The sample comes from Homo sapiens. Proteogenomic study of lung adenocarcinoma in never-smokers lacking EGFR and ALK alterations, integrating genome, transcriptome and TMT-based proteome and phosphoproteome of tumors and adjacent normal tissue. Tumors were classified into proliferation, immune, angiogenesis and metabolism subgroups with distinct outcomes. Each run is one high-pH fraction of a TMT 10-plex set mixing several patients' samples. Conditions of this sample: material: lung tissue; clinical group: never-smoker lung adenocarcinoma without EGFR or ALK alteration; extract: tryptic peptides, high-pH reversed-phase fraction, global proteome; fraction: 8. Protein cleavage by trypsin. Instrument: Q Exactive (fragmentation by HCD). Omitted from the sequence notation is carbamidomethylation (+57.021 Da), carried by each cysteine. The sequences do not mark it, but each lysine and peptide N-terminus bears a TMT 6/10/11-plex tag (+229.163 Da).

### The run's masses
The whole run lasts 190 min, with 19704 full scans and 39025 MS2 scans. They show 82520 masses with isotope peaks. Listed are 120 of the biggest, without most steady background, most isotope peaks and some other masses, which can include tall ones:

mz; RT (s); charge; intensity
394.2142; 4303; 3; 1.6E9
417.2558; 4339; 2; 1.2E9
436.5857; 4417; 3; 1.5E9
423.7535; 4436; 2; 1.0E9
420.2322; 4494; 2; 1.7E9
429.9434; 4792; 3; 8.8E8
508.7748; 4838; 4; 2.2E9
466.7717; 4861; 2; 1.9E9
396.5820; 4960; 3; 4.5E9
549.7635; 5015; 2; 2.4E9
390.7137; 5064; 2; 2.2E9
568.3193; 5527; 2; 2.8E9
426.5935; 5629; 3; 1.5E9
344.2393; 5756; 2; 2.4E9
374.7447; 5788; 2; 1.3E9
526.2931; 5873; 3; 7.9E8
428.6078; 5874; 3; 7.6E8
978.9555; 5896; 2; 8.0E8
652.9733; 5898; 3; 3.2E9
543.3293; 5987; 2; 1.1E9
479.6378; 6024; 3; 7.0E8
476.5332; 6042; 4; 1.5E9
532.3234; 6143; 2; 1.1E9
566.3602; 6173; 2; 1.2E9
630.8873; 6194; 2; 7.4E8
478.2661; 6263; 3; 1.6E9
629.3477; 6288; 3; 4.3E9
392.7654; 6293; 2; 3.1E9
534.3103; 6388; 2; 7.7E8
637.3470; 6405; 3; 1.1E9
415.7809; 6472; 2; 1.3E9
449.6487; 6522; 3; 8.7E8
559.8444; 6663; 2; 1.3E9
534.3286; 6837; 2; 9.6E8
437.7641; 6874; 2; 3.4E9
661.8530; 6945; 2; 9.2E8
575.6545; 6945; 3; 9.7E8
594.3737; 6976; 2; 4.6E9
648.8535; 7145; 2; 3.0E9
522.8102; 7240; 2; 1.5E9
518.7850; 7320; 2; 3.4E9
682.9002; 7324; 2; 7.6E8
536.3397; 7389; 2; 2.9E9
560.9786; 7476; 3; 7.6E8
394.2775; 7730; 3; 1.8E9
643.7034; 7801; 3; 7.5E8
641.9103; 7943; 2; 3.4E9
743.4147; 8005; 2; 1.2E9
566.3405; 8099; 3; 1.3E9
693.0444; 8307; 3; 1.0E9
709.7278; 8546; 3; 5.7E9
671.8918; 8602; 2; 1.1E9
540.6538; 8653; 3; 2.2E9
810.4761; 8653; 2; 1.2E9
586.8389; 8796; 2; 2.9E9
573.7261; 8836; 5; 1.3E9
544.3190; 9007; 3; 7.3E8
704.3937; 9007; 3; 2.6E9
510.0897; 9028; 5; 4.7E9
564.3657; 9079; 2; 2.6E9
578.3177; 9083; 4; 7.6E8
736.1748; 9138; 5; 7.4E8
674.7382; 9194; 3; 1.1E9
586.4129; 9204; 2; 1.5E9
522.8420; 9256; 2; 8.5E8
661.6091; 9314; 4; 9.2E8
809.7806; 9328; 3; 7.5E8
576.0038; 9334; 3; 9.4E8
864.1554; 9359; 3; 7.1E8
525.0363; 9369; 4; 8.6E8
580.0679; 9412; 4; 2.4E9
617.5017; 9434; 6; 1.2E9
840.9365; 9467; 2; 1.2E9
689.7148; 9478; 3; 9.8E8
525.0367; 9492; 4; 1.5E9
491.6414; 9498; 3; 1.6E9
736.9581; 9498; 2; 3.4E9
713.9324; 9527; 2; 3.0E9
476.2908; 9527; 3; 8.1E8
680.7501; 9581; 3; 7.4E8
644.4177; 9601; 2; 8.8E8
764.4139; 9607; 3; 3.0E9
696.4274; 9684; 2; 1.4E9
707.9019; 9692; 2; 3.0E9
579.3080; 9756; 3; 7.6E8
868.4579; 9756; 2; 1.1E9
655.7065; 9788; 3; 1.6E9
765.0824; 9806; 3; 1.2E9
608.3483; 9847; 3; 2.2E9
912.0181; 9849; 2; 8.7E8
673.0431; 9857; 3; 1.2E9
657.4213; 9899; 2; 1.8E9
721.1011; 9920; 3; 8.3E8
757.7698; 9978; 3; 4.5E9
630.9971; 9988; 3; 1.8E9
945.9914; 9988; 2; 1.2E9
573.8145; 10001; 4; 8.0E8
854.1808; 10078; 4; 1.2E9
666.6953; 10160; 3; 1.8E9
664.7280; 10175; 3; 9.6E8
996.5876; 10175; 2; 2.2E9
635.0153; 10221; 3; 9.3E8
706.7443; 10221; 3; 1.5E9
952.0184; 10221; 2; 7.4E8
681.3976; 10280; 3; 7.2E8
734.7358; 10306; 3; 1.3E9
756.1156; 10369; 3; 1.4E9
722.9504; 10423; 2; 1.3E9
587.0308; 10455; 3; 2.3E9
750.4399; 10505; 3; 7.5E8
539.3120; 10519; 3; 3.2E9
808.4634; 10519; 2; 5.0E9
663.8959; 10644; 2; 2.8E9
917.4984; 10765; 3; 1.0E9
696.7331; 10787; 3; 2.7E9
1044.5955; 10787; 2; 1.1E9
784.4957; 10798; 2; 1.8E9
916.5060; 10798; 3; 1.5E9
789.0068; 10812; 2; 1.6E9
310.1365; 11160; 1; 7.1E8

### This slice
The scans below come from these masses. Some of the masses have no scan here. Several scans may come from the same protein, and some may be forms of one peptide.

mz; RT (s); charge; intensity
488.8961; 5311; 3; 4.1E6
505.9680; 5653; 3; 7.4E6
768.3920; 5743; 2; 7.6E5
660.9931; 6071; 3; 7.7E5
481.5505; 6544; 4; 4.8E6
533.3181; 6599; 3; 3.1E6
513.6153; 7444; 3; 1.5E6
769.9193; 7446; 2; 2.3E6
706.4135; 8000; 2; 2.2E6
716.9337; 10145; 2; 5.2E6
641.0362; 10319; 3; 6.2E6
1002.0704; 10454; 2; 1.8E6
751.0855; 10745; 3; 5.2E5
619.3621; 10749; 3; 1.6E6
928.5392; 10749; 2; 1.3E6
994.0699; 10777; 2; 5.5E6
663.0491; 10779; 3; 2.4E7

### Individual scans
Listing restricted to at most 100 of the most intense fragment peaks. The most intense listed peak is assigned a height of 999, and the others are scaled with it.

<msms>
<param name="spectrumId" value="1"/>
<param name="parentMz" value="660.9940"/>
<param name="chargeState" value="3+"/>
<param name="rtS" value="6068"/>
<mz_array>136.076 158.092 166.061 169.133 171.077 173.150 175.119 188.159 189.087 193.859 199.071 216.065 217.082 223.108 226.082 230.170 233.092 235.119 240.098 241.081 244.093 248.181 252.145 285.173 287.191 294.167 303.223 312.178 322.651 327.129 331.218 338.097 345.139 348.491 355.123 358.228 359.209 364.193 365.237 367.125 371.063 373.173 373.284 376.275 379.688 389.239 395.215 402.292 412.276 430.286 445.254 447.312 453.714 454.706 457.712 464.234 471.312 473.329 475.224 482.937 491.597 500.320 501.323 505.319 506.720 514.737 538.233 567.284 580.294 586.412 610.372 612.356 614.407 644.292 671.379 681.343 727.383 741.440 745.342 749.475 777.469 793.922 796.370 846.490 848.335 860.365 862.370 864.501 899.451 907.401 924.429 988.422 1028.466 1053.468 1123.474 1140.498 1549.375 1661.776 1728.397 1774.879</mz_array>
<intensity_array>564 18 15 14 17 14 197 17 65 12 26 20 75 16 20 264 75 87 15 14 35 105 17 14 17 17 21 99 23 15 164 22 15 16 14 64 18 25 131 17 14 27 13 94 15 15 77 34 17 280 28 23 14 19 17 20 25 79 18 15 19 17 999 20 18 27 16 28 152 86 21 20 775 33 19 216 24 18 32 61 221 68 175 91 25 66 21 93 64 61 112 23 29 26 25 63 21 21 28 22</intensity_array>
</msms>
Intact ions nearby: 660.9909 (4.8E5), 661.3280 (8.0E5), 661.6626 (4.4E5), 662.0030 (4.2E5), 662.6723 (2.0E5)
Peak identities:
ion	m/z
y1 +R	175.119
y2 +H	312.178
y5 +GQM(+15.99)	644.292
y5^2	322.651
y6 +T	745.342
y6^2	373.173
y7 +D	860.365
y8 +Q	988.422
b1 +T	331.218
b2 +V	430.286
b3 +A	501.323
b4 +I	614.407
b5 +Y	777.469
b6 +S	864.501
y1-NH3	158.092
y2-H2O	294.167
y3-CH4SO	395.215
y5-CH4SO	580.294
y6-CH4SO	681.343
y7-CH4SO	796.370
y8-CH4SO	924.429
y9-CH4SO	1053.468
y10-CH4SO	1140.498
b2-H2O	412.276
b6-H2O	846.490
a1	303.223
a2	402.292
a3	473.329
a4	586.412
a5	749.475
int SE-CO	189.087
int SE-H2O	199.071
int SE	217.082
int QD	244.093
int SEQ-H2O	327.129
int SEQ	345.139
immonium Y	136.076
cleaved tag	230.170
Ranked matches: {"TVAIYSEQDTGQM(+15.99)HR": "confident"}
Source protein: Pyruvate carboxylase, mitochondrial (PC, P11498)

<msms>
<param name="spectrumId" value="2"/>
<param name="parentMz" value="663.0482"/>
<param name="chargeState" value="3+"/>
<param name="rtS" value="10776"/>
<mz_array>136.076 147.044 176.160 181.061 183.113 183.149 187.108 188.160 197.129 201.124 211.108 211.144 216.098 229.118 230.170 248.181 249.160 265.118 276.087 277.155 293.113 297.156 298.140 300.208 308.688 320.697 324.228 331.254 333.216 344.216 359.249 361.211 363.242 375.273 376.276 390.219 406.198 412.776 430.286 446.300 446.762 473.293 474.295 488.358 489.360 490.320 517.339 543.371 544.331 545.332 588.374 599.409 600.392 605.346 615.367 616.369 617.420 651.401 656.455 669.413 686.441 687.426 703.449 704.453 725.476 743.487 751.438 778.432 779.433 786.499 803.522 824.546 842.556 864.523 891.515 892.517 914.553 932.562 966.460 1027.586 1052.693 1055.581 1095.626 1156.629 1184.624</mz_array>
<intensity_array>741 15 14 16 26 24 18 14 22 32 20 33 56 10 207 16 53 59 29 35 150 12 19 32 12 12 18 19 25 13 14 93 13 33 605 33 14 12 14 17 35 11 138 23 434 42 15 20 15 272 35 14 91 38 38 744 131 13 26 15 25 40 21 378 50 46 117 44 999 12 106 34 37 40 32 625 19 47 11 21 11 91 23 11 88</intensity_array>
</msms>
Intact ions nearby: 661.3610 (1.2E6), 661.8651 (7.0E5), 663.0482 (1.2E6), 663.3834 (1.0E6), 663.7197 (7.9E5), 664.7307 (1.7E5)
Peak identities:
ion	m/z
y1 +K	376.276
y2 +L	489.360
y3 +Q	617.420
y4 +S	704.453
y5 +V	803.522
y6 +E	932.562
y7 +Y	1095.626
b1 +M	361.211
b2 +L	474.295
b3 +A	545.332
b4 +A	616.369
b5 +Y	779.433
b6 +L	892.517
b7 +Y	1055.581
b8 +E	1184.624
y1-NH3	359.249
y3-H2O	599.409
y3-NH3	600.392
y4-H2O	686.441
y4-NH3	687.426
y4-NH3^2	344.216
y5-NH3	786.499
y6-H2O	914.553
a1	333.216
a2	446.300
a3	517.339
a4	588.374
a5	751.438
a6	864.523
a7	1027.586
a8	1156.629
int VS	187.108
int EV-CO	201.124
int EV-H2O	211.108
int SQ	216.098
int EV	229.118
int YL-CO	249.160
int YE-CO	265.118
int YL	277.155
int YE	293.113
int LYE	406.198
immonium Y	136.076
cleaved tag	230.170
Ranked matches: {"MLAAYLYEVSQLK": "confident"}
Source protein: Cytosolic non-specific dipeptidase (CNDP2, Q96KP4)

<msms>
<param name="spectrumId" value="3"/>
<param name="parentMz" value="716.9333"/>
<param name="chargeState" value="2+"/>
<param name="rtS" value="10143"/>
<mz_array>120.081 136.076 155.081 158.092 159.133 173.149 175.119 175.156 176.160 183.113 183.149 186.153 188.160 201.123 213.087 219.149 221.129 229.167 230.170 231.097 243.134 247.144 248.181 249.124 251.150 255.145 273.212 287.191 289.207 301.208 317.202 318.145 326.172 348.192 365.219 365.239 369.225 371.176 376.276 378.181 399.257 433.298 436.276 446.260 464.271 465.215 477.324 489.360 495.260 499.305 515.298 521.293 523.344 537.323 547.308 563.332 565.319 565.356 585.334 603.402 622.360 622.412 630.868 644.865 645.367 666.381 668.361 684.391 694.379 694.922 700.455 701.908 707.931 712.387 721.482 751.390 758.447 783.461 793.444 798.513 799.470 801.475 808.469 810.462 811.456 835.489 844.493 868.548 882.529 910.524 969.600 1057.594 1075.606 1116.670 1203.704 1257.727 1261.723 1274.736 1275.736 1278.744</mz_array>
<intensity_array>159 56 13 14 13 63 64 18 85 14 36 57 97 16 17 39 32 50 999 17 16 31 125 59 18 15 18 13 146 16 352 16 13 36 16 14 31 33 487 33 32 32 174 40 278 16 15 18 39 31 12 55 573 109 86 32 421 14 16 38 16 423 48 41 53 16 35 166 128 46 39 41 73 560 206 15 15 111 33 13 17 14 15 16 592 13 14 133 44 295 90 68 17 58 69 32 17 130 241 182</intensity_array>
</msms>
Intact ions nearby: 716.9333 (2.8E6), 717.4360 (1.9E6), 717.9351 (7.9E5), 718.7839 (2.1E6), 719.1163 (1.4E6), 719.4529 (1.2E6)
Peak identities:
ion	m/z
y1 +K	376.276
y2 +F	523.344
y3 +V	622.412
y4 +V	721.482
y5 +F	868.548
y6 +T	969.600
y7 +F	1116.670
b1 +S	317.202
b2 +F	464.271
b3 +T	565.319
b4 +F	712.387
b5 +V	811.456
b6 +V	910.524
b7 +F	1057.594
b2-H2O	446.260
b3-H2O	547.308
b4-H2O	694.379
b5-H2O	793.444
a1	289.207
a2	436.276
a3	537.323
a4	684.391
a5	783.461
a6	882.529
precursor-H2O^2	707.931
int FV-CO	219.149
int FT-CO	221.129
int FV	247.144
int FT	249.124
int TFV	348.192
int FTFV	495.260
immonium F	120.081
cleaved tag	230.170
Ranked matches: {"SFTFVVFK": "confident"}
Source protein: Carnitine O-palmitoyltransferase 1, liver isoform (CPT1A, P50416)

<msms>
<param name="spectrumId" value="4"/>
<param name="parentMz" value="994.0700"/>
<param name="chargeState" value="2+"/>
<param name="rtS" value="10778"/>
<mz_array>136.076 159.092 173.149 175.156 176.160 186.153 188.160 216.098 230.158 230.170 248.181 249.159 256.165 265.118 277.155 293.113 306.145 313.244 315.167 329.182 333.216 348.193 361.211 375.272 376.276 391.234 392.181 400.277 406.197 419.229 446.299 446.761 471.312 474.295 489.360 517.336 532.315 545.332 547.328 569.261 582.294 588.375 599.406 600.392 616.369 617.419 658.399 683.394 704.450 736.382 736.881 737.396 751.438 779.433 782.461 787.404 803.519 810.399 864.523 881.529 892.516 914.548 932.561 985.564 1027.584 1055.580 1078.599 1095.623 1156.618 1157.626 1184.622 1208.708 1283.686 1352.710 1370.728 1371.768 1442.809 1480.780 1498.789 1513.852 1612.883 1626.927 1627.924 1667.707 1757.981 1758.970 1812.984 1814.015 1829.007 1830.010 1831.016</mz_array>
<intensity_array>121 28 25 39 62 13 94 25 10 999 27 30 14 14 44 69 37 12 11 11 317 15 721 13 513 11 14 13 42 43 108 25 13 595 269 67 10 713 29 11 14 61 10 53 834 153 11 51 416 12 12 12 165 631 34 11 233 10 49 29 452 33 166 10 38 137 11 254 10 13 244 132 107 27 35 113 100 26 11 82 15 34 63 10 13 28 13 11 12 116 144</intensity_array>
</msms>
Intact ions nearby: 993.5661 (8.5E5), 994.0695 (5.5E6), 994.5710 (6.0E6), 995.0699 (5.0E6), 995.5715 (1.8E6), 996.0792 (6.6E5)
The same neutral mass as scan 2, in a different charge state and at about the same time. Shared peaks include that scan's b8, y1, y2, y3, y4, y5, y6 and y7.
Peak identities:
ion	m/z
y1 +K	376.276
y2 +L	489.360
y3 +Q	617.419
y4 +S	704.450
y5 +V	803.519
y6 +E	932.561
y7 +Y	1095.623
y8 +L	1208.708
y9 +Y	1371.768
y10 +A	1442.809
y11 +A	1513.852
y12 +L	1626.927
b1 +M	361.211
b2 +L	474.295
b3 +A	545.332
b4 +A	616.369
b5 +Y	779.433
b6 +L	892.516
b7 +Y	1055.580
b8 +E	1184.622
b9 +V	1283.686
b10 +S	1370.728
b11 +Q	1498.789
y3-H2O	599.406
y3-NH3	600.392
y6-H2O	914.548
y7-NH3	1078.599
b10-H2O	1352.710
b11-H2O	1480.780
a1	333.216
a2	446.299
a3	517.336
a4	588.375
a5	751.438
a6	864.523
a7	1027.584
precursor-NH3^2	985.564
int SQ	216.098
int YL-CO	249.159
int LAA	256.165
int YE-CO	265.118
int YL	277.155
int YE	293.113
int AAY	306.145
int VSQ	315.167
int SQL	329.182
int AYL	348.193
int YEV	392.181
int LYE	406.197
int LAAY	419.229
int YLYE	569.261
immonium Y	136.076
cleaved tag	230.170
y12 13C	1627.924
Ranked matches: {"MLAAYLYEVSQLK": "confident"}
Source protein: Cytosolic non-specific dipeptidase (CNDP2, Q96KP4)

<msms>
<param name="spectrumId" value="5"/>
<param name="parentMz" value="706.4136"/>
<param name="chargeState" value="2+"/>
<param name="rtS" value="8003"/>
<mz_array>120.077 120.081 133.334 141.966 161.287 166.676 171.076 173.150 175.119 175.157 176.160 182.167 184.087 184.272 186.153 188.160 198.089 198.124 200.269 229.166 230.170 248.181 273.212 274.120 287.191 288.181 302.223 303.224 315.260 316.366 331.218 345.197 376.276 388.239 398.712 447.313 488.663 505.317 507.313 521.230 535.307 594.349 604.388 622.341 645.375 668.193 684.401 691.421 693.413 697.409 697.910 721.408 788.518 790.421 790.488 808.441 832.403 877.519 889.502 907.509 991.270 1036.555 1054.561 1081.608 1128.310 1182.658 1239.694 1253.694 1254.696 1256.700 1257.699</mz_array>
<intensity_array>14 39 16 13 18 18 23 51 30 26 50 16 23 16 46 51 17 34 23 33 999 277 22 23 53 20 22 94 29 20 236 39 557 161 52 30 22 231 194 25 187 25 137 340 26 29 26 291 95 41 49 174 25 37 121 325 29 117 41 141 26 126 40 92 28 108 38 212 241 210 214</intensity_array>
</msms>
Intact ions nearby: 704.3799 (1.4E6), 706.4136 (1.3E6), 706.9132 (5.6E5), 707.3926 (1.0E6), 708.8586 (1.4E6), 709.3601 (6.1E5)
Peak identities:
ion	m/z
y1 +K	376.276
y2 +E	505.317
y3 +V	604.388
y4 +S	691.421
y5 +V	790.488
y6 +S	877.519
y8 +GF	1081.608
b1 +T	331.218
b2 +G	388.239
b3 +F	535.307
b4 +S	622.341
b5 +V	721.408
b6 +S	808.441
b7 +V	907.509
b8 +E	1036.555
b7-H2O	889.502
a1	303.224
a3	507.313
a4	594.349
a5	693.413
precursor-H2O^2	697.409
immonium F	120.081
cleaved tag	230.170
precursor-H2O^2 13C	697.910
Ranked matches: {"TGFSVSVEK": "confident"}
Source protein: Pericentriolar material 1 protein (PCM1, Q15154)

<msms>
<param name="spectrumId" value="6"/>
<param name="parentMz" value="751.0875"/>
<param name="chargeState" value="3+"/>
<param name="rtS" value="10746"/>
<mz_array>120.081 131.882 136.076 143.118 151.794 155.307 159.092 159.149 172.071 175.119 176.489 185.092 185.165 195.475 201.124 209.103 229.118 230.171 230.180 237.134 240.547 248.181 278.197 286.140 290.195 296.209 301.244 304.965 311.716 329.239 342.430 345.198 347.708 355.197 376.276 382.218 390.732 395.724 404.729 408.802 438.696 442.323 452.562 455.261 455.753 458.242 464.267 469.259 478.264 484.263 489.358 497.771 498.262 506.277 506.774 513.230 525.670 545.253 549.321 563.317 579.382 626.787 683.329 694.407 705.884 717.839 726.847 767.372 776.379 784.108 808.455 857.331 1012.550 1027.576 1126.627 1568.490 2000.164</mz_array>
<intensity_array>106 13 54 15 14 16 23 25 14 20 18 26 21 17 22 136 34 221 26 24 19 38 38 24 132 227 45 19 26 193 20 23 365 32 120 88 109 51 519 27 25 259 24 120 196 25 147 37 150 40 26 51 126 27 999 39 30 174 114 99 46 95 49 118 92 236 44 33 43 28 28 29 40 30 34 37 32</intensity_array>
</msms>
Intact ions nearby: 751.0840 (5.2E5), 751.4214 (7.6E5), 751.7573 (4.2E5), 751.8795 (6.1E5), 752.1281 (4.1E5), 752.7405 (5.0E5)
Peak identities: no assignments
Ranked matches: no peptide assigned

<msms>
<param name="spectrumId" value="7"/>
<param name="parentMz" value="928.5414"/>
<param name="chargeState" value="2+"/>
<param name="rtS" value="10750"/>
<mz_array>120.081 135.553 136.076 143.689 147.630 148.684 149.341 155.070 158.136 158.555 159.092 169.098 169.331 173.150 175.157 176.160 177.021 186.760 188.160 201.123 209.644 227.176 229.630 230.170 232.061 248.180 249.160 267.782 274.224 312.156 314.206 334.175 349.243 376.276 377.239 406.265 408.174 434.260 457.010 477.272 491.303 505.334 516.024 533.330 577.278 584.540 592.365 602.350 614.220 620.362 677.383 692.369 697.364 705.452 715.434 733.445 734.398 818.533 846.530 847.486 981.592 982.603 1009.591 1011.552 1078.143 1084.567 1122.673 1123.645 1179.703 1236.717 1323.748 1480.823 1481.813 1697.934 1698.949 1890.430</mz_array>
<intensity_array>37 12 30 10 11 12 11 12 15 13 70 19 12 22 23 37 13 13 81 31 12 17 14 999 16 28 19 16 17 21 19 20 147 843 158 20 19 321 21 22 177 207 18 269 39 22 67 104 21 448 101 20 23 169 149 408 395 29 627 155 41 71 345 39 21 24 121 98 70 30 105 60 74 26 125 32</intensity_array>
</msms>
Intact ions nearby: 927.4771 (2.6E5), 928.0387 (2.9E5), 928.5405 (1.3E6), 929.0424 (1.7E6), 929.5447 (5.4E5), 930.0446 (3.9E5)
Peak identities:
ion	m/z
y1 +K	376.276
y2 +D	491.303
y3 +W	677.383
y4 +G	734.398
y5 +I	847.486
y7 +LY	1123.645
y8 +L	1236.717
y9 +S	1323.748
b1 +F	377.239
b2 +G	434.260
b3 +V	533.330
b4 +S	620.362
b5 +L	733.445
b6 +L	846.530
b7 +Y	1009.591
b8 +I	1122.673
b9 +G	1179.703
b4-H2O	602.350
b5-H2O	715.434
a1	349.243
a2	406.265
a3	505.334
a4	592.365
a5	705.452
a6	818.533
a7	981.592
int SL	201.123
int LL	227.176
int SLL	314.206
int YIG	334.175
int SLLY	477.272
immonium F	120.081
immonium Y	136.076
immonium W	159.092
cleaved tag	230.170
Ranked matches: {"FGVSLLYIGWDK": "confident"}
Source protein: Proteasome subunit alpha type-4 (PSMA4, P25789)

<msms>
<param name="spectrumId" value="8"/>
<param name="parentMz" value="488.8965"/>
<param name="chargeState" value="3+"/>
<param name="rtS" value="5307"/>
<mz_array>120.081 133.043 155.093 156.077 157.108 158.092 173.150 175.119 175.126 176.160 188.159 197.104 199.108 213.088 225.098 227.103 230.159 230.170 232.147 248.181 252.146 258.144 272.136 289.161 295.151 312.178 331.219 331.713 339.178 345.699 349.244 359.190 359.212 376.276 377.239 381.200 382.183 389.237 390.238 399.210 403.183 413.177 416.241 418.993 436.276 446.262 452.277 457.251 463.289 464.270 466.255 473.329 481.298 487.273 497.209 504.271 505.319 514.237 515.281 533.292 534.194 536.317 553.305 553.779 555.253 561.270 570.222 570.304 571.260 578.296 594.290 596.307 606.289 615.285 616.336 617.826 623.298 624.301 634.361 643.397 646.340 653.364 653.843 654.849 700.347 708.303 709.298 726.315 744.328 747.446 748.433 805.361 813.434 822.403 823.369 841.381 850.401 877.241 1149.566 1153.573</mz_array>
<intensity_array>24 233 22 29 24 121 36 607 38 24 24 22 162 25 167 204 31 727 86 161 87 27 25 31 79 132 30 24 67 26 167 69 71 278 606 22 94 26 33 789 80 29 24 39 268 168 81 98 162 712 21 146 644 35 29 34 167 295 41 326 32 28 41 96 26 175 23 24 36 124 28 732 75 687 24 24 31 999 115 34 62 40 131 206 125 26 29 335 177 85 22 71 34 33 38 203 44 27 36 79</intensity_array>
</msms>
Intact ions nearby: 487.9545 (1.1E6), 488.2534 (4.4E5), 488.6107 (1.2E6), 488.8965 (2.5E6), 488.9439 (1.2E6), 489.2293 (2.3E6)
Peak identities:
ion	m/z
y1 +R	175.119
y2 +H	312.178
y3 +S	399.210
y4 +D	514.237
y5 +T	615.285
y6 +E	744.328
y7 +P	841.381
b1 +F	377.239
b2 +S	464.270
b3 +C	624.301
b5 +PE	850.401
y1-H2O	157.108
y1-NH3	158.092
y2-NH3	295.151
y3-H2O	381.200
y3-NH3	382.183
y4-NH3	497.209
y6-H2O	726.315
y7-H2O	823.369
b2-H2O	446.262
b3-H2O	606.289
a1	349.244
a2	436.276
a3	596.307
a5	822.403
int SH-CO	197.104
int PE-CO	199.108
int SH	225.098
int PE	227.103
immonium F	120.081
immonium C(cam)	133.043
cleaved tag	230.170
Ranked matches: {"FSCPETDSHR": "confident"}
Source protein: Carnitine O-palmitoyltransferase 1, liver isoform (CPT1A, P50416)

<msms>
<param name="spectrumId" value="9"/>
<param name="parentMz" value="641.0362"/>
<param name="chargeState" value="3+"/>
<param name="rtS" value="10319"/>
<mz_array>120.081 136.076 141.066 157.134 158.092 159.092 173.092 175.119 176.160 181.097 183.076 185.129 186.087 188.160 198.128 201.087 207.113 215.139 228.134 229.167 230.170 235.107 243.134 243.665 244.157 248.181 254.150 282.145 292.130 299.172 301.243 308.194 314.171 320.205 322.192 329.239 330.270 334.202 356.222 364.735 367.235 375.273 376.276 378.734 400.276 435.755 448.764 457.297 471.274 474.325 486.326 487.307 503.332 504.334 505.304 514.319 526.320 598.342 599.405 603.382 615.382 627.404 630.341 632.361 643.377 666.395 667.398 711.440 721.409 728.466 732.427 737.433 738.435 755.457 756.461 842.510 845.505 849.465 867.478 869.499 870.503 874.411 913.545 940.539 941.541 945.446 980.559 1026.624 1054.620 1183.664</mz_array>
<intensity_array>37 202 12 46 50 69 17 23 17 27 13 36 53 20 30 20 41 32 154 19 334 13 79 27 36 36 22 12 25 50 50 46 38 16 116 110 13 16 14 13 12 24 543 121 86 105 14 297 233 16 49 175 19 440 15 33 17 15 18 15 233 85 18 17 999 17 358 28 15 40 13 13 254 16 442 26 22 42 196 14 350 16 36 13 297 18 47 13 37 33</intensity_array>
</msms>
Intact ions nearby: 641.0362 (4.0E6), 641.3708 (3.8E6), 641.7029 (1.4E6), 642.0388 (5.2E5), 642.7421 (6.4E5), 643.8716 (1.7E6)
Peak identities:
ion	m/z
y1 +K	376.276
y2 +Q	504.334
y3 +Y	667.398
y3^2	334.202
y4 +A	738.435
y5 +E	867.478
y6 +L	980.559
b1 +V	329.239
b2 +A	400.276
b3 +G	457.297
b4 +W	643.377
b5 +I	756.461
b6 +N	870.503
b7 +A	941.541
b8 +L	1054.620
b9 +E	1183.664
y2-H2O	486.326
y2-NH3	487.307
y2-NH3^2	244.157
y4-NH3	721.409
y5-H2O	849.465
a1	301.243
a4	615.382
a5	728.466
a6	842.510
a7	913.545
a8	1026.624
int AL-CO	157.134
int NA-CO	158.092
int EA-CO	173.092
int EA-H2O	183.076
int AL	185.129
int NA	186.087
int EA	201.087
int AY-CO	207.113
int LE-CO	215.139
int IN	228.134
int AY	235.107
int LE	243.134
int YQ	292.130
int INA	299.172
int ALE	314.171
immonium Y	136.076
immonium W	159.092
cleaved tag	230.170
Ranked matches: {"VAGWINALEAYQK": "confident"}
Source protein: Cytosolic non-specific dipeptidase (CNDP2, Q96KP4)

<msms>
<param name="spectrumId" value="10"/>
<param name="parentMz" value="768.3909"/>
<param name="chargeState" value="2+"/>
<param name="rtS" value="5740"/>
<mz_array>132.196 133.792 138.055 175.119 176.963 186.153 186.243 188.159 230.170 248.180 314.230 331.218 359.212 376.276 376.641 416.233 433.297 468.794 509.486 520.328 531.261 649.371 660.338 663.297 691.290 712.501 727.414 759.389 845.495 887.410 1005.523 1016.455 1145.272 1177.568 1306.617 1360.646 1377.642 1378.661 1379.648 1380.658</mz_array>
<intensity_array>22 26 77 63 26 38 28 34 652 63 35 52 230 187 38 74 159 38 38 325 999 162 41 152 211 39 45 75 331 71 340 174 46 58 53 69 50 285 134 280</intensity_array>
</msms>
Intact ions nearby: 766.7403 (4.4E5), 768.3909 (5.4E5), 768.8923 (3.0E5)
Peak identities:
ion	m/z
y1 +K	376.276
y2 +G	433.297
y3 +S	520.328
y4 +Q(+0.98)	649.371
y6 +PV	845.495
y7 +C	1005.523
y9 +GD	1177.568
b1 +E	359.212
b2 +G	416.233
b3 +D	531.261
b4 +C	691.290
b6 +PV	887.410
b7 +Q(+0.98)	1016.455
a1	331.218
a4	663.297
precursor-H2O^2	759.389
cleaved tag	230.170
Ranked matches: {"EGDCPVQ(+0.98)SGK": "confident"}
Source protein: Kininogen-1 (KNG1, P01042)

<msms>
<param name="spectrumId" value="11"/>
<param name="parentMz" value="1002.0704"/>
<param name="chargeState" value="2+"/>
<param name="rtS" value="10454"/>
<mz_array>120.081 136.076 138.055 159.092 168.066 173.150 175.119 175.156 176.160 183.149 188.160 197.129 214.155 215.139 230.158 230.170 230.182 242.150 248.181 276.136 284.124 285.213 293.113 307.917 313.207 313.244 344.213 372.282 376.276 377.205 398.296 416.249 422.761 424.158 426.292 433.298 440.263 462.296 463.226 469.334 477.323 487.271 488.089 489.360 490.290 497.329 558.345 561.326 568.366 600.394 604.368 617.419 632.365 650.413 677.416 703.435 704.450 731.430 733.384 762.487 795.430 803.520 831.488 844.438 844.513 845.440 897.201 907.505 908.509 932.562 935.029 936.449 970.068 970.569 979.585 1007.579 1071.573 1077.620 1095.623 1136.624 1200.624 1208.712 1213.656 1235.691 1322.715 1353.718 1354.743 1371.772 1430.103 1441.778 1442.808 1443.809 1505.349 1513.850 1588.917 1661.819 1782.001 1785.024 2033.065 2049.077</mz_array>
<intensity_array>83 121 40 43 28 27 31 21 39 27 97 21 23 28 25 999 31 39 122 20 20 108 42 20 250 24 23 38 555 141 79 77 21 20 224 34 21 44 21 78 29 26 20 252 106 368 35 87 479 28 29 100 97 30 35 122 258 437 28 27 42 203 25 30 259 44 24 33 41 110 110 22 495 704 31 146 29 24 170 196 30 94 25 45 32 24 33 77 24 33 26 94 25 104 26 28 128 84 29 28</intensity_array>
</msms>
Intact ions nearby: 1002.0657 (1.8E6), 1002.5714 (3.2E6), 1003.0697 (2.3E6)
Against scan 4, the neutral mass is about 16.00 Da heavier. Shared peaks include that scan's y4, y5, y6, y7, y8, y9, y10 and y11. Moved by the same mass: scan 4's b1 to 377.205, b2 to 490.290, b3 to 561.326, b4 to 632.365, b5 to 795.430.
Peak identities:
ion	m/z
y1 +K	376.276
y2 +L	489.360
y3 +Q	617.419
y4 +S	704.450
y5 +V	803.520
y6 +E	932.562
y7 +Y	1095.623
y8 +L	1208.712
y9 +Y	1371.772
y10 +A	1442.808
y11 +A	1513.850
b1 +M(+15.99)	377.205
b2 +L	490.290
b3 +A	561.326
b4 +A	632.365
b5 +Y	795.430
b6 +L	908.509
b7 +Y	1071.573
b8 +E	1200.624
y3-NH3	600.394
y7-H2O	1077.620
y9-NH3	1354.743
b2-CH4SO	426.292
b3-CH4SO	497.329
b4-CH4SO	568.366
b5-CH4SO	731.430
b6-CH4SO	844.513
b7-CH4SO	1007.579
b8-CH4SO	1136.624
b9-CH4SO	1235.691
b10-CH4SO	1322.715
a2	462.296
a4	604.368
precursor-CH4SO^2	970.068
immonium Y	136.076
cleaved tag	230.170
precursor-CH4SO^2 13C	970.569
Ranked matches: {"M(+15.99)LAAYLYEVSQLK": "confident"}
Source protein: Cytosolic non-specific dipeptidase (CNDP2, Q96KP4)

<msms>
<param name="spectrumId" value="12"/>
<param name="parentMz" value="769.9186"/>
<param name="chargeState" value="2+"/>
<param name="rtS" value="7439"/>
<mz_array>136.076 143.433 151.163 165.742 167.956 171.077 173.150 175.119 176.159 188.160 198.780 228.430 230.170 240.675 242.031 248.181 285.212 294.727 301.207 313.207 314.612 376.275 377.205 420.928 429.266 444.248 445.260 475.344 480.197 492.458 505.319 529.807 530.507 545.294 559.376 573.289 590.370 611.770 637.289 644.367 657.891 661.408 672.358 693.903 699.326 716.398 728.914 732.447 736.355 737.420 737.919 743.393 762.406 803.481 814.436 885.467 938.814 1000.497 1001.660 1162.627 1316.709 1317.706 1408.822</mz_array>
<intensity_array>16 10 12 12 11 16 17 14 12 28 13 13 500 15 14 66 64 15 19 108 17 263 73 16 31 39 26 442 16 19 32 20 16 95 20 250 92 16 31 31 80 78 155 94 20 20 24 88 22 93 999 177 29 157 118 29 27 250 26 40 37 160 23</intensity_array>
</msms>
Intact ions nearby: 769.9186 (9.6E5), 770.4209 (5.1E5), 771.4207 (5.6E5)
Peak identities:
ion	m/z
y1 +K	376.275
y2 +V	475.344
y3 +D	590.370
y4 +A	661.408
y5 +A	732.447
y6 +A	803.481
y9 +MEV	1162.627
b1 +M(+15.99)	377.205
b3 +ME	637.289
b4 +V	736.355
b2-CH4SO	444.248
b3-CH4SO	573.289
b4-CH4SO	672.358
b5-CH4SO	743.393
b6-CH4SO	814.436
b7-CH4SO	885.467
b8-CH4SO	1000.497
precursor-CH4SO^2	737.919
cleaved tag	230.170
Ranked matches: {"M(+15.99)MEVAAADVK": "confident"}
Source protein: Cytosolic non-specific dipeptidase (CNDP2, Q96KP4)

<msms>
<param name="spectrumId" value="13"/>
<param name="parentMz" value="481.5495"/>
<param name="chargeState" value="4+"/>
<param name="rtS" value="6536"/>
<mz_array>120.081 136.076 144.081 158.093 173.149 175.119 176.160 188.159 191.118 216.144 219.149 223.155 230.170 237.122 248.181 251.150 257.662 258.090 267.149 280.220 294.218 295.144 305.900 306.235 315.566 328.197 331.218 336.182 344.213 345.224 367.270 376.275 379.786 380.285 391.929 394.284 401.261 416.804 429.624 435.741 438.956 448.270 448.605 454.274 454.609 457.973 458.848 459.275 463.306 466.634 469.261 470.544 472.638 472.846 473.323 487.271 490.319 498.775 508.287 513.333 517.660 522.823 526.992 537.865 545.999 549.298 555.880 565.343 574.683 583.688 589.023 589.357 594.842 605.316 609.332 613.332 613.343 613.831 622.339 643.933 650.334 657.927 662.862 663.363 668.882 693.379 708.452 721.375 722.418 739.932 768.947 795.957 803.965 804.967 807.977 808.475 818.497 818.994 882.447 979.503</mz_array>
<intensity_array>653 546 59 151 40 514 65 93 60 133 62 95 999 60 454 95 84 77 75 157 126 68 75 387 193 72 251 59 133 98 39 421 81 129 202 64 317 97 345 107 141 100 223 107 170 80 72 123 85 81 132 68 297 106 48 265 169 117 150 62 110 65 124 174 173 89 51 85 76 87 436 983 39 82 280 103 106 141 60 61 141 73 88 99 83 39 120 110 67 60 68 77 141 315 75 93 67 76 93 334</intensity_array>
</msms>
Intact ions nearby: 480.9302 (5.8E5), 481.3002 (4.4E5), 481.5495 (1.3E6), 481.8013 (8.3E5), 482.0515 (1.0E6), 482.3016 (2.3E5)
Peak identities:
ion	m/z
y1 +R	175.119
y3 +GL	345.224
y4 +Y	508.287
y5 +T	609.332
y6 +I	722.418
y7 +C	882.447
y8 +P	979.503
y9^2 +K	668.882
b1^2 +K	294.218
b2^2 +K	472.846
b2^3	315.566
b4^3 +PC	401.261
b5^2 +I	657.927
b5^3	438.956
b6^2 +T	708.452
b6^3	472.638
b7^3 +Y	526.992
b8^2 +G	818.497
b8^3	545.999
b9^3 +L	583.688
y1-NH3	158.093
y3-NH3	328.197
immonium Y	136.076
cleaved tag	230.170
b8^2 13C	818.994
Ranked matches: {"KKPCITYGLR": "confident"}
Source protein: Cytosolic non-specific dipeptidase (CNDP2, Q96KP4)

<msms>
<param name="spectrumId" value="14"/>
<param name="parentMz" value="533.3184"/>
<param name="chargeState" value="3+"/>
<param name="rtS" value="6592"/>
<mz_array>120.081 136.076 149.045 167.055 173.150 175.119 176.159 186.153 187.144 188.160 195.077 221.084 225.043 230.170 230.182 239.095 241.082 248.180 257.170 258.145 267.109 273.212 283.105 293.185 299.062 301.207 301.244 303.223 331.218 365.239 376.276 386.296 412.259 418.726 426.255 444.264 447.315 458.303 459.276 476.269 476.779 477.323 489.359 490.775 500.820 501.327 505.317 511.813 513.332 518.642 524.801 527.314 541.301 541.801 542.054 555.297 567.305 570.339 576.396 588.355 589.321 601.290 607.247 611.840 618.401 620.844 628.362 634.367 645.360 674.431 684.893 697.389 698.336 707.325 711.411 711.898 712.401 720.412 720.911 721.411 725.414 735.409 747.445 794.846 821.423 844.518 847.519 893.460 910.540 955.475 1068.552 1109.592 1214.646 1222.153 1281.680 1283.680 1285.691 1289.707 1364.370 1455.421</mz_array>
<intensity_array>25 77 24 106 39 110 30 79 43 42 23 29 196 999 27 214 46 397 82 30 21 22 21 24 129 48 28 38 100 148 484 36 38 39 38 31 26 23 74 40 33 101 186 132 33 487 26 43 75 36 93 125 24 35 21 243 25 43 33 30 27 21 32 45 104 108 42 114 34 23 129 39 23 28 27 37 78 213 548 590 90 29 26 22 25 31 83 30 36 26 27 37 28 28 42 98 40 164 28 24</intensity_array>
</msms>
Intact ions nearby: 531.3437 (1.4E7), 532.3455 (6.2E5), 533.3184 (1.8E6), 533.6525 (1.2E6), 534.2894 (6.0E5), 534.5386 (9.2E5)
Peak identities: no assignments
Ranked matches: not identified

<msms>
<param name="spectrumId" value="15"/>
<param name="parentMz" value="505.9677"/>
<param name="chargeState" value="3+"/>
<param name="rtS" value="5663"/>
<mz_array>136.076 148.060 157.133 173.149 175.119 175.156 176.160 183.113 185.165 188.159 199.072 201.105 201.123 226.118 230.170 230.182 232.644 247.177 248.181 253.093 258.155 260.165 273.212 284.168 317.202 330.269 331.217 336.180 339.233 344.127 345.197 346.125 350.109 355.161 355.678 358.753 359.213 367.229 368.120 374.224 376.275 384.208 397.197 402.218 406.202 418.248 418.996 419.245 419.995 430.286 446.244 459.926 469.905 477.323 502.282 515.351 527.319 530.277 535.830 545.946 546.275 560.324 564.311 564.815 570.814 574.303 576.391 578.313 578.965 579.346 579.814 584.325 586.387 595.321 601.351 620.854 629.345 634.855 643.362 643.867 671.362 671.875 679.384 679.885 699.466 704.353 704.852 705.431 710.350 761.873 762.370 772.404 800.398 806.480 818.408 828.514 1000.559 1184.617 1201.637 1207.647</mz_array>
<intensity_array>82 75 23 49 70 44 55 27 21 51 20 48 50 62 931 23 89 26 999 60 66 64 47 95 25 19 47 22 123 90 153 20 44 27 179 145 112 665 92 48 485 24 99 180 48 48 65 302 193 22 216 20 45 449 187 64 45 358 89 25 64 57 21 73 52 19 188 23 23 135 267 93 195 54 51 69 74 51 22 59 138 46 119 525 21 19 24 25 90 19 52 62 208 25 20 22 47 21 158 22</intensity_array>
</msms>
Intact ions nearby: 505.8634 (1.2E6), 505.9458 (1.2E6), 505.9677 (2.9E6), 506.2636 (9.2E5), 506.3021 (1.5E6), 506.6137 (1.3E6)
Peak identities:
ion	m/z
y1 +K	376.275
y4^2 +IAR	358.753
y7^2 +PQE	535.830
y8^2 +S	579.346
b1 +E	359.213
b2 +S	446.244
b4 +PQ	671.362
b5 +E	800.398
b8^2 +IAR	570.814
y2-NH3	515.351
y3-NH3	586.387
y4-NH3	699.466
y5-NH3	828.514
y7-NH3^2	527.319
a1	331.217
a2	418.248
a4	643.362
a5	772.404
cleaved tag	230.170
Ranked matches: {"ESPQEIARK": "probable"}
Source protein: Sorbitol dehydrogenase (SORD, Q00796)

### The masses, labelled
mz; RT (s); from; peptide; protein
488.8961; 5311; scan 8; FSCPETDSHR; CPT1A
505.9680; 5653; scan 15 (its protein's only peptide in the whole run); ESPQEIARK; SORD (rests on one peptide)
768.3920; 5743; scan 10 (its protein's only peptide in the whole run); EGDCPVQ(+0.98)SGK; KNG1 (rests on one peptide)
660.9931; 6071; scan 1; TVAIYSEQDTGQM(+15.99)HR; PC
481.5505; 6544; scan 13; KKPCITYGLR; CNDP2
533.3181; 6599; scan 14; unknown; -
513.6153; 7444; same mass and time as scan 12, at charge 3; M(+15.99)MEVAAADVK; CNDP2
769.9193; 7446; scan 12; M(+15.99)MEVAAADVK; CNDP2
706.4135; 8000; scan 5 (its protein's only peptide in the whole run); TGFSVSVEK; PCM1 (rests on one peptide)
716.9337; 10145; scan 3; SFTFVVFK; CPT1A
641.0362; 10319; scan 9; VAGWINALEAYQK; CNDP2
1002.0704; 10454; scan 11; M(+15.99)LAAYLYEVSQLK; CNDP2
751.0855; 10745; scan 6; unknown; -
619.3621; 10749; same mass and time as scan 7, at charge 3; FGVSLLYIGWDK; PSMA4
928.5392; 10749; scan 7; FGVSLLYIGWDK; PSMA4
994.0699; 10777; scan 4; MLAAYLYEVSQLK; CNDP2
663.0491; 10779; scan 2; MLAAYLYEVSQLK; CNDP2

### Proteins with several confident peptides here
- Scans 2, 4, 9, 11, 12 and 13: 4 peptides of Cytosolic non-specific dipeptidase (CNDP2, Q96KP4). These scans cover residues 44-53, 137-149, 202-211 and 462-474 of its 475 residues.
- Scans 3 and 8: 2 peptides of Carnitine O-palmitoyltransferase 1, liver isoform (CPT1A, P50416). These scans cover residues 456-463 and 740-749 of its 773 residues.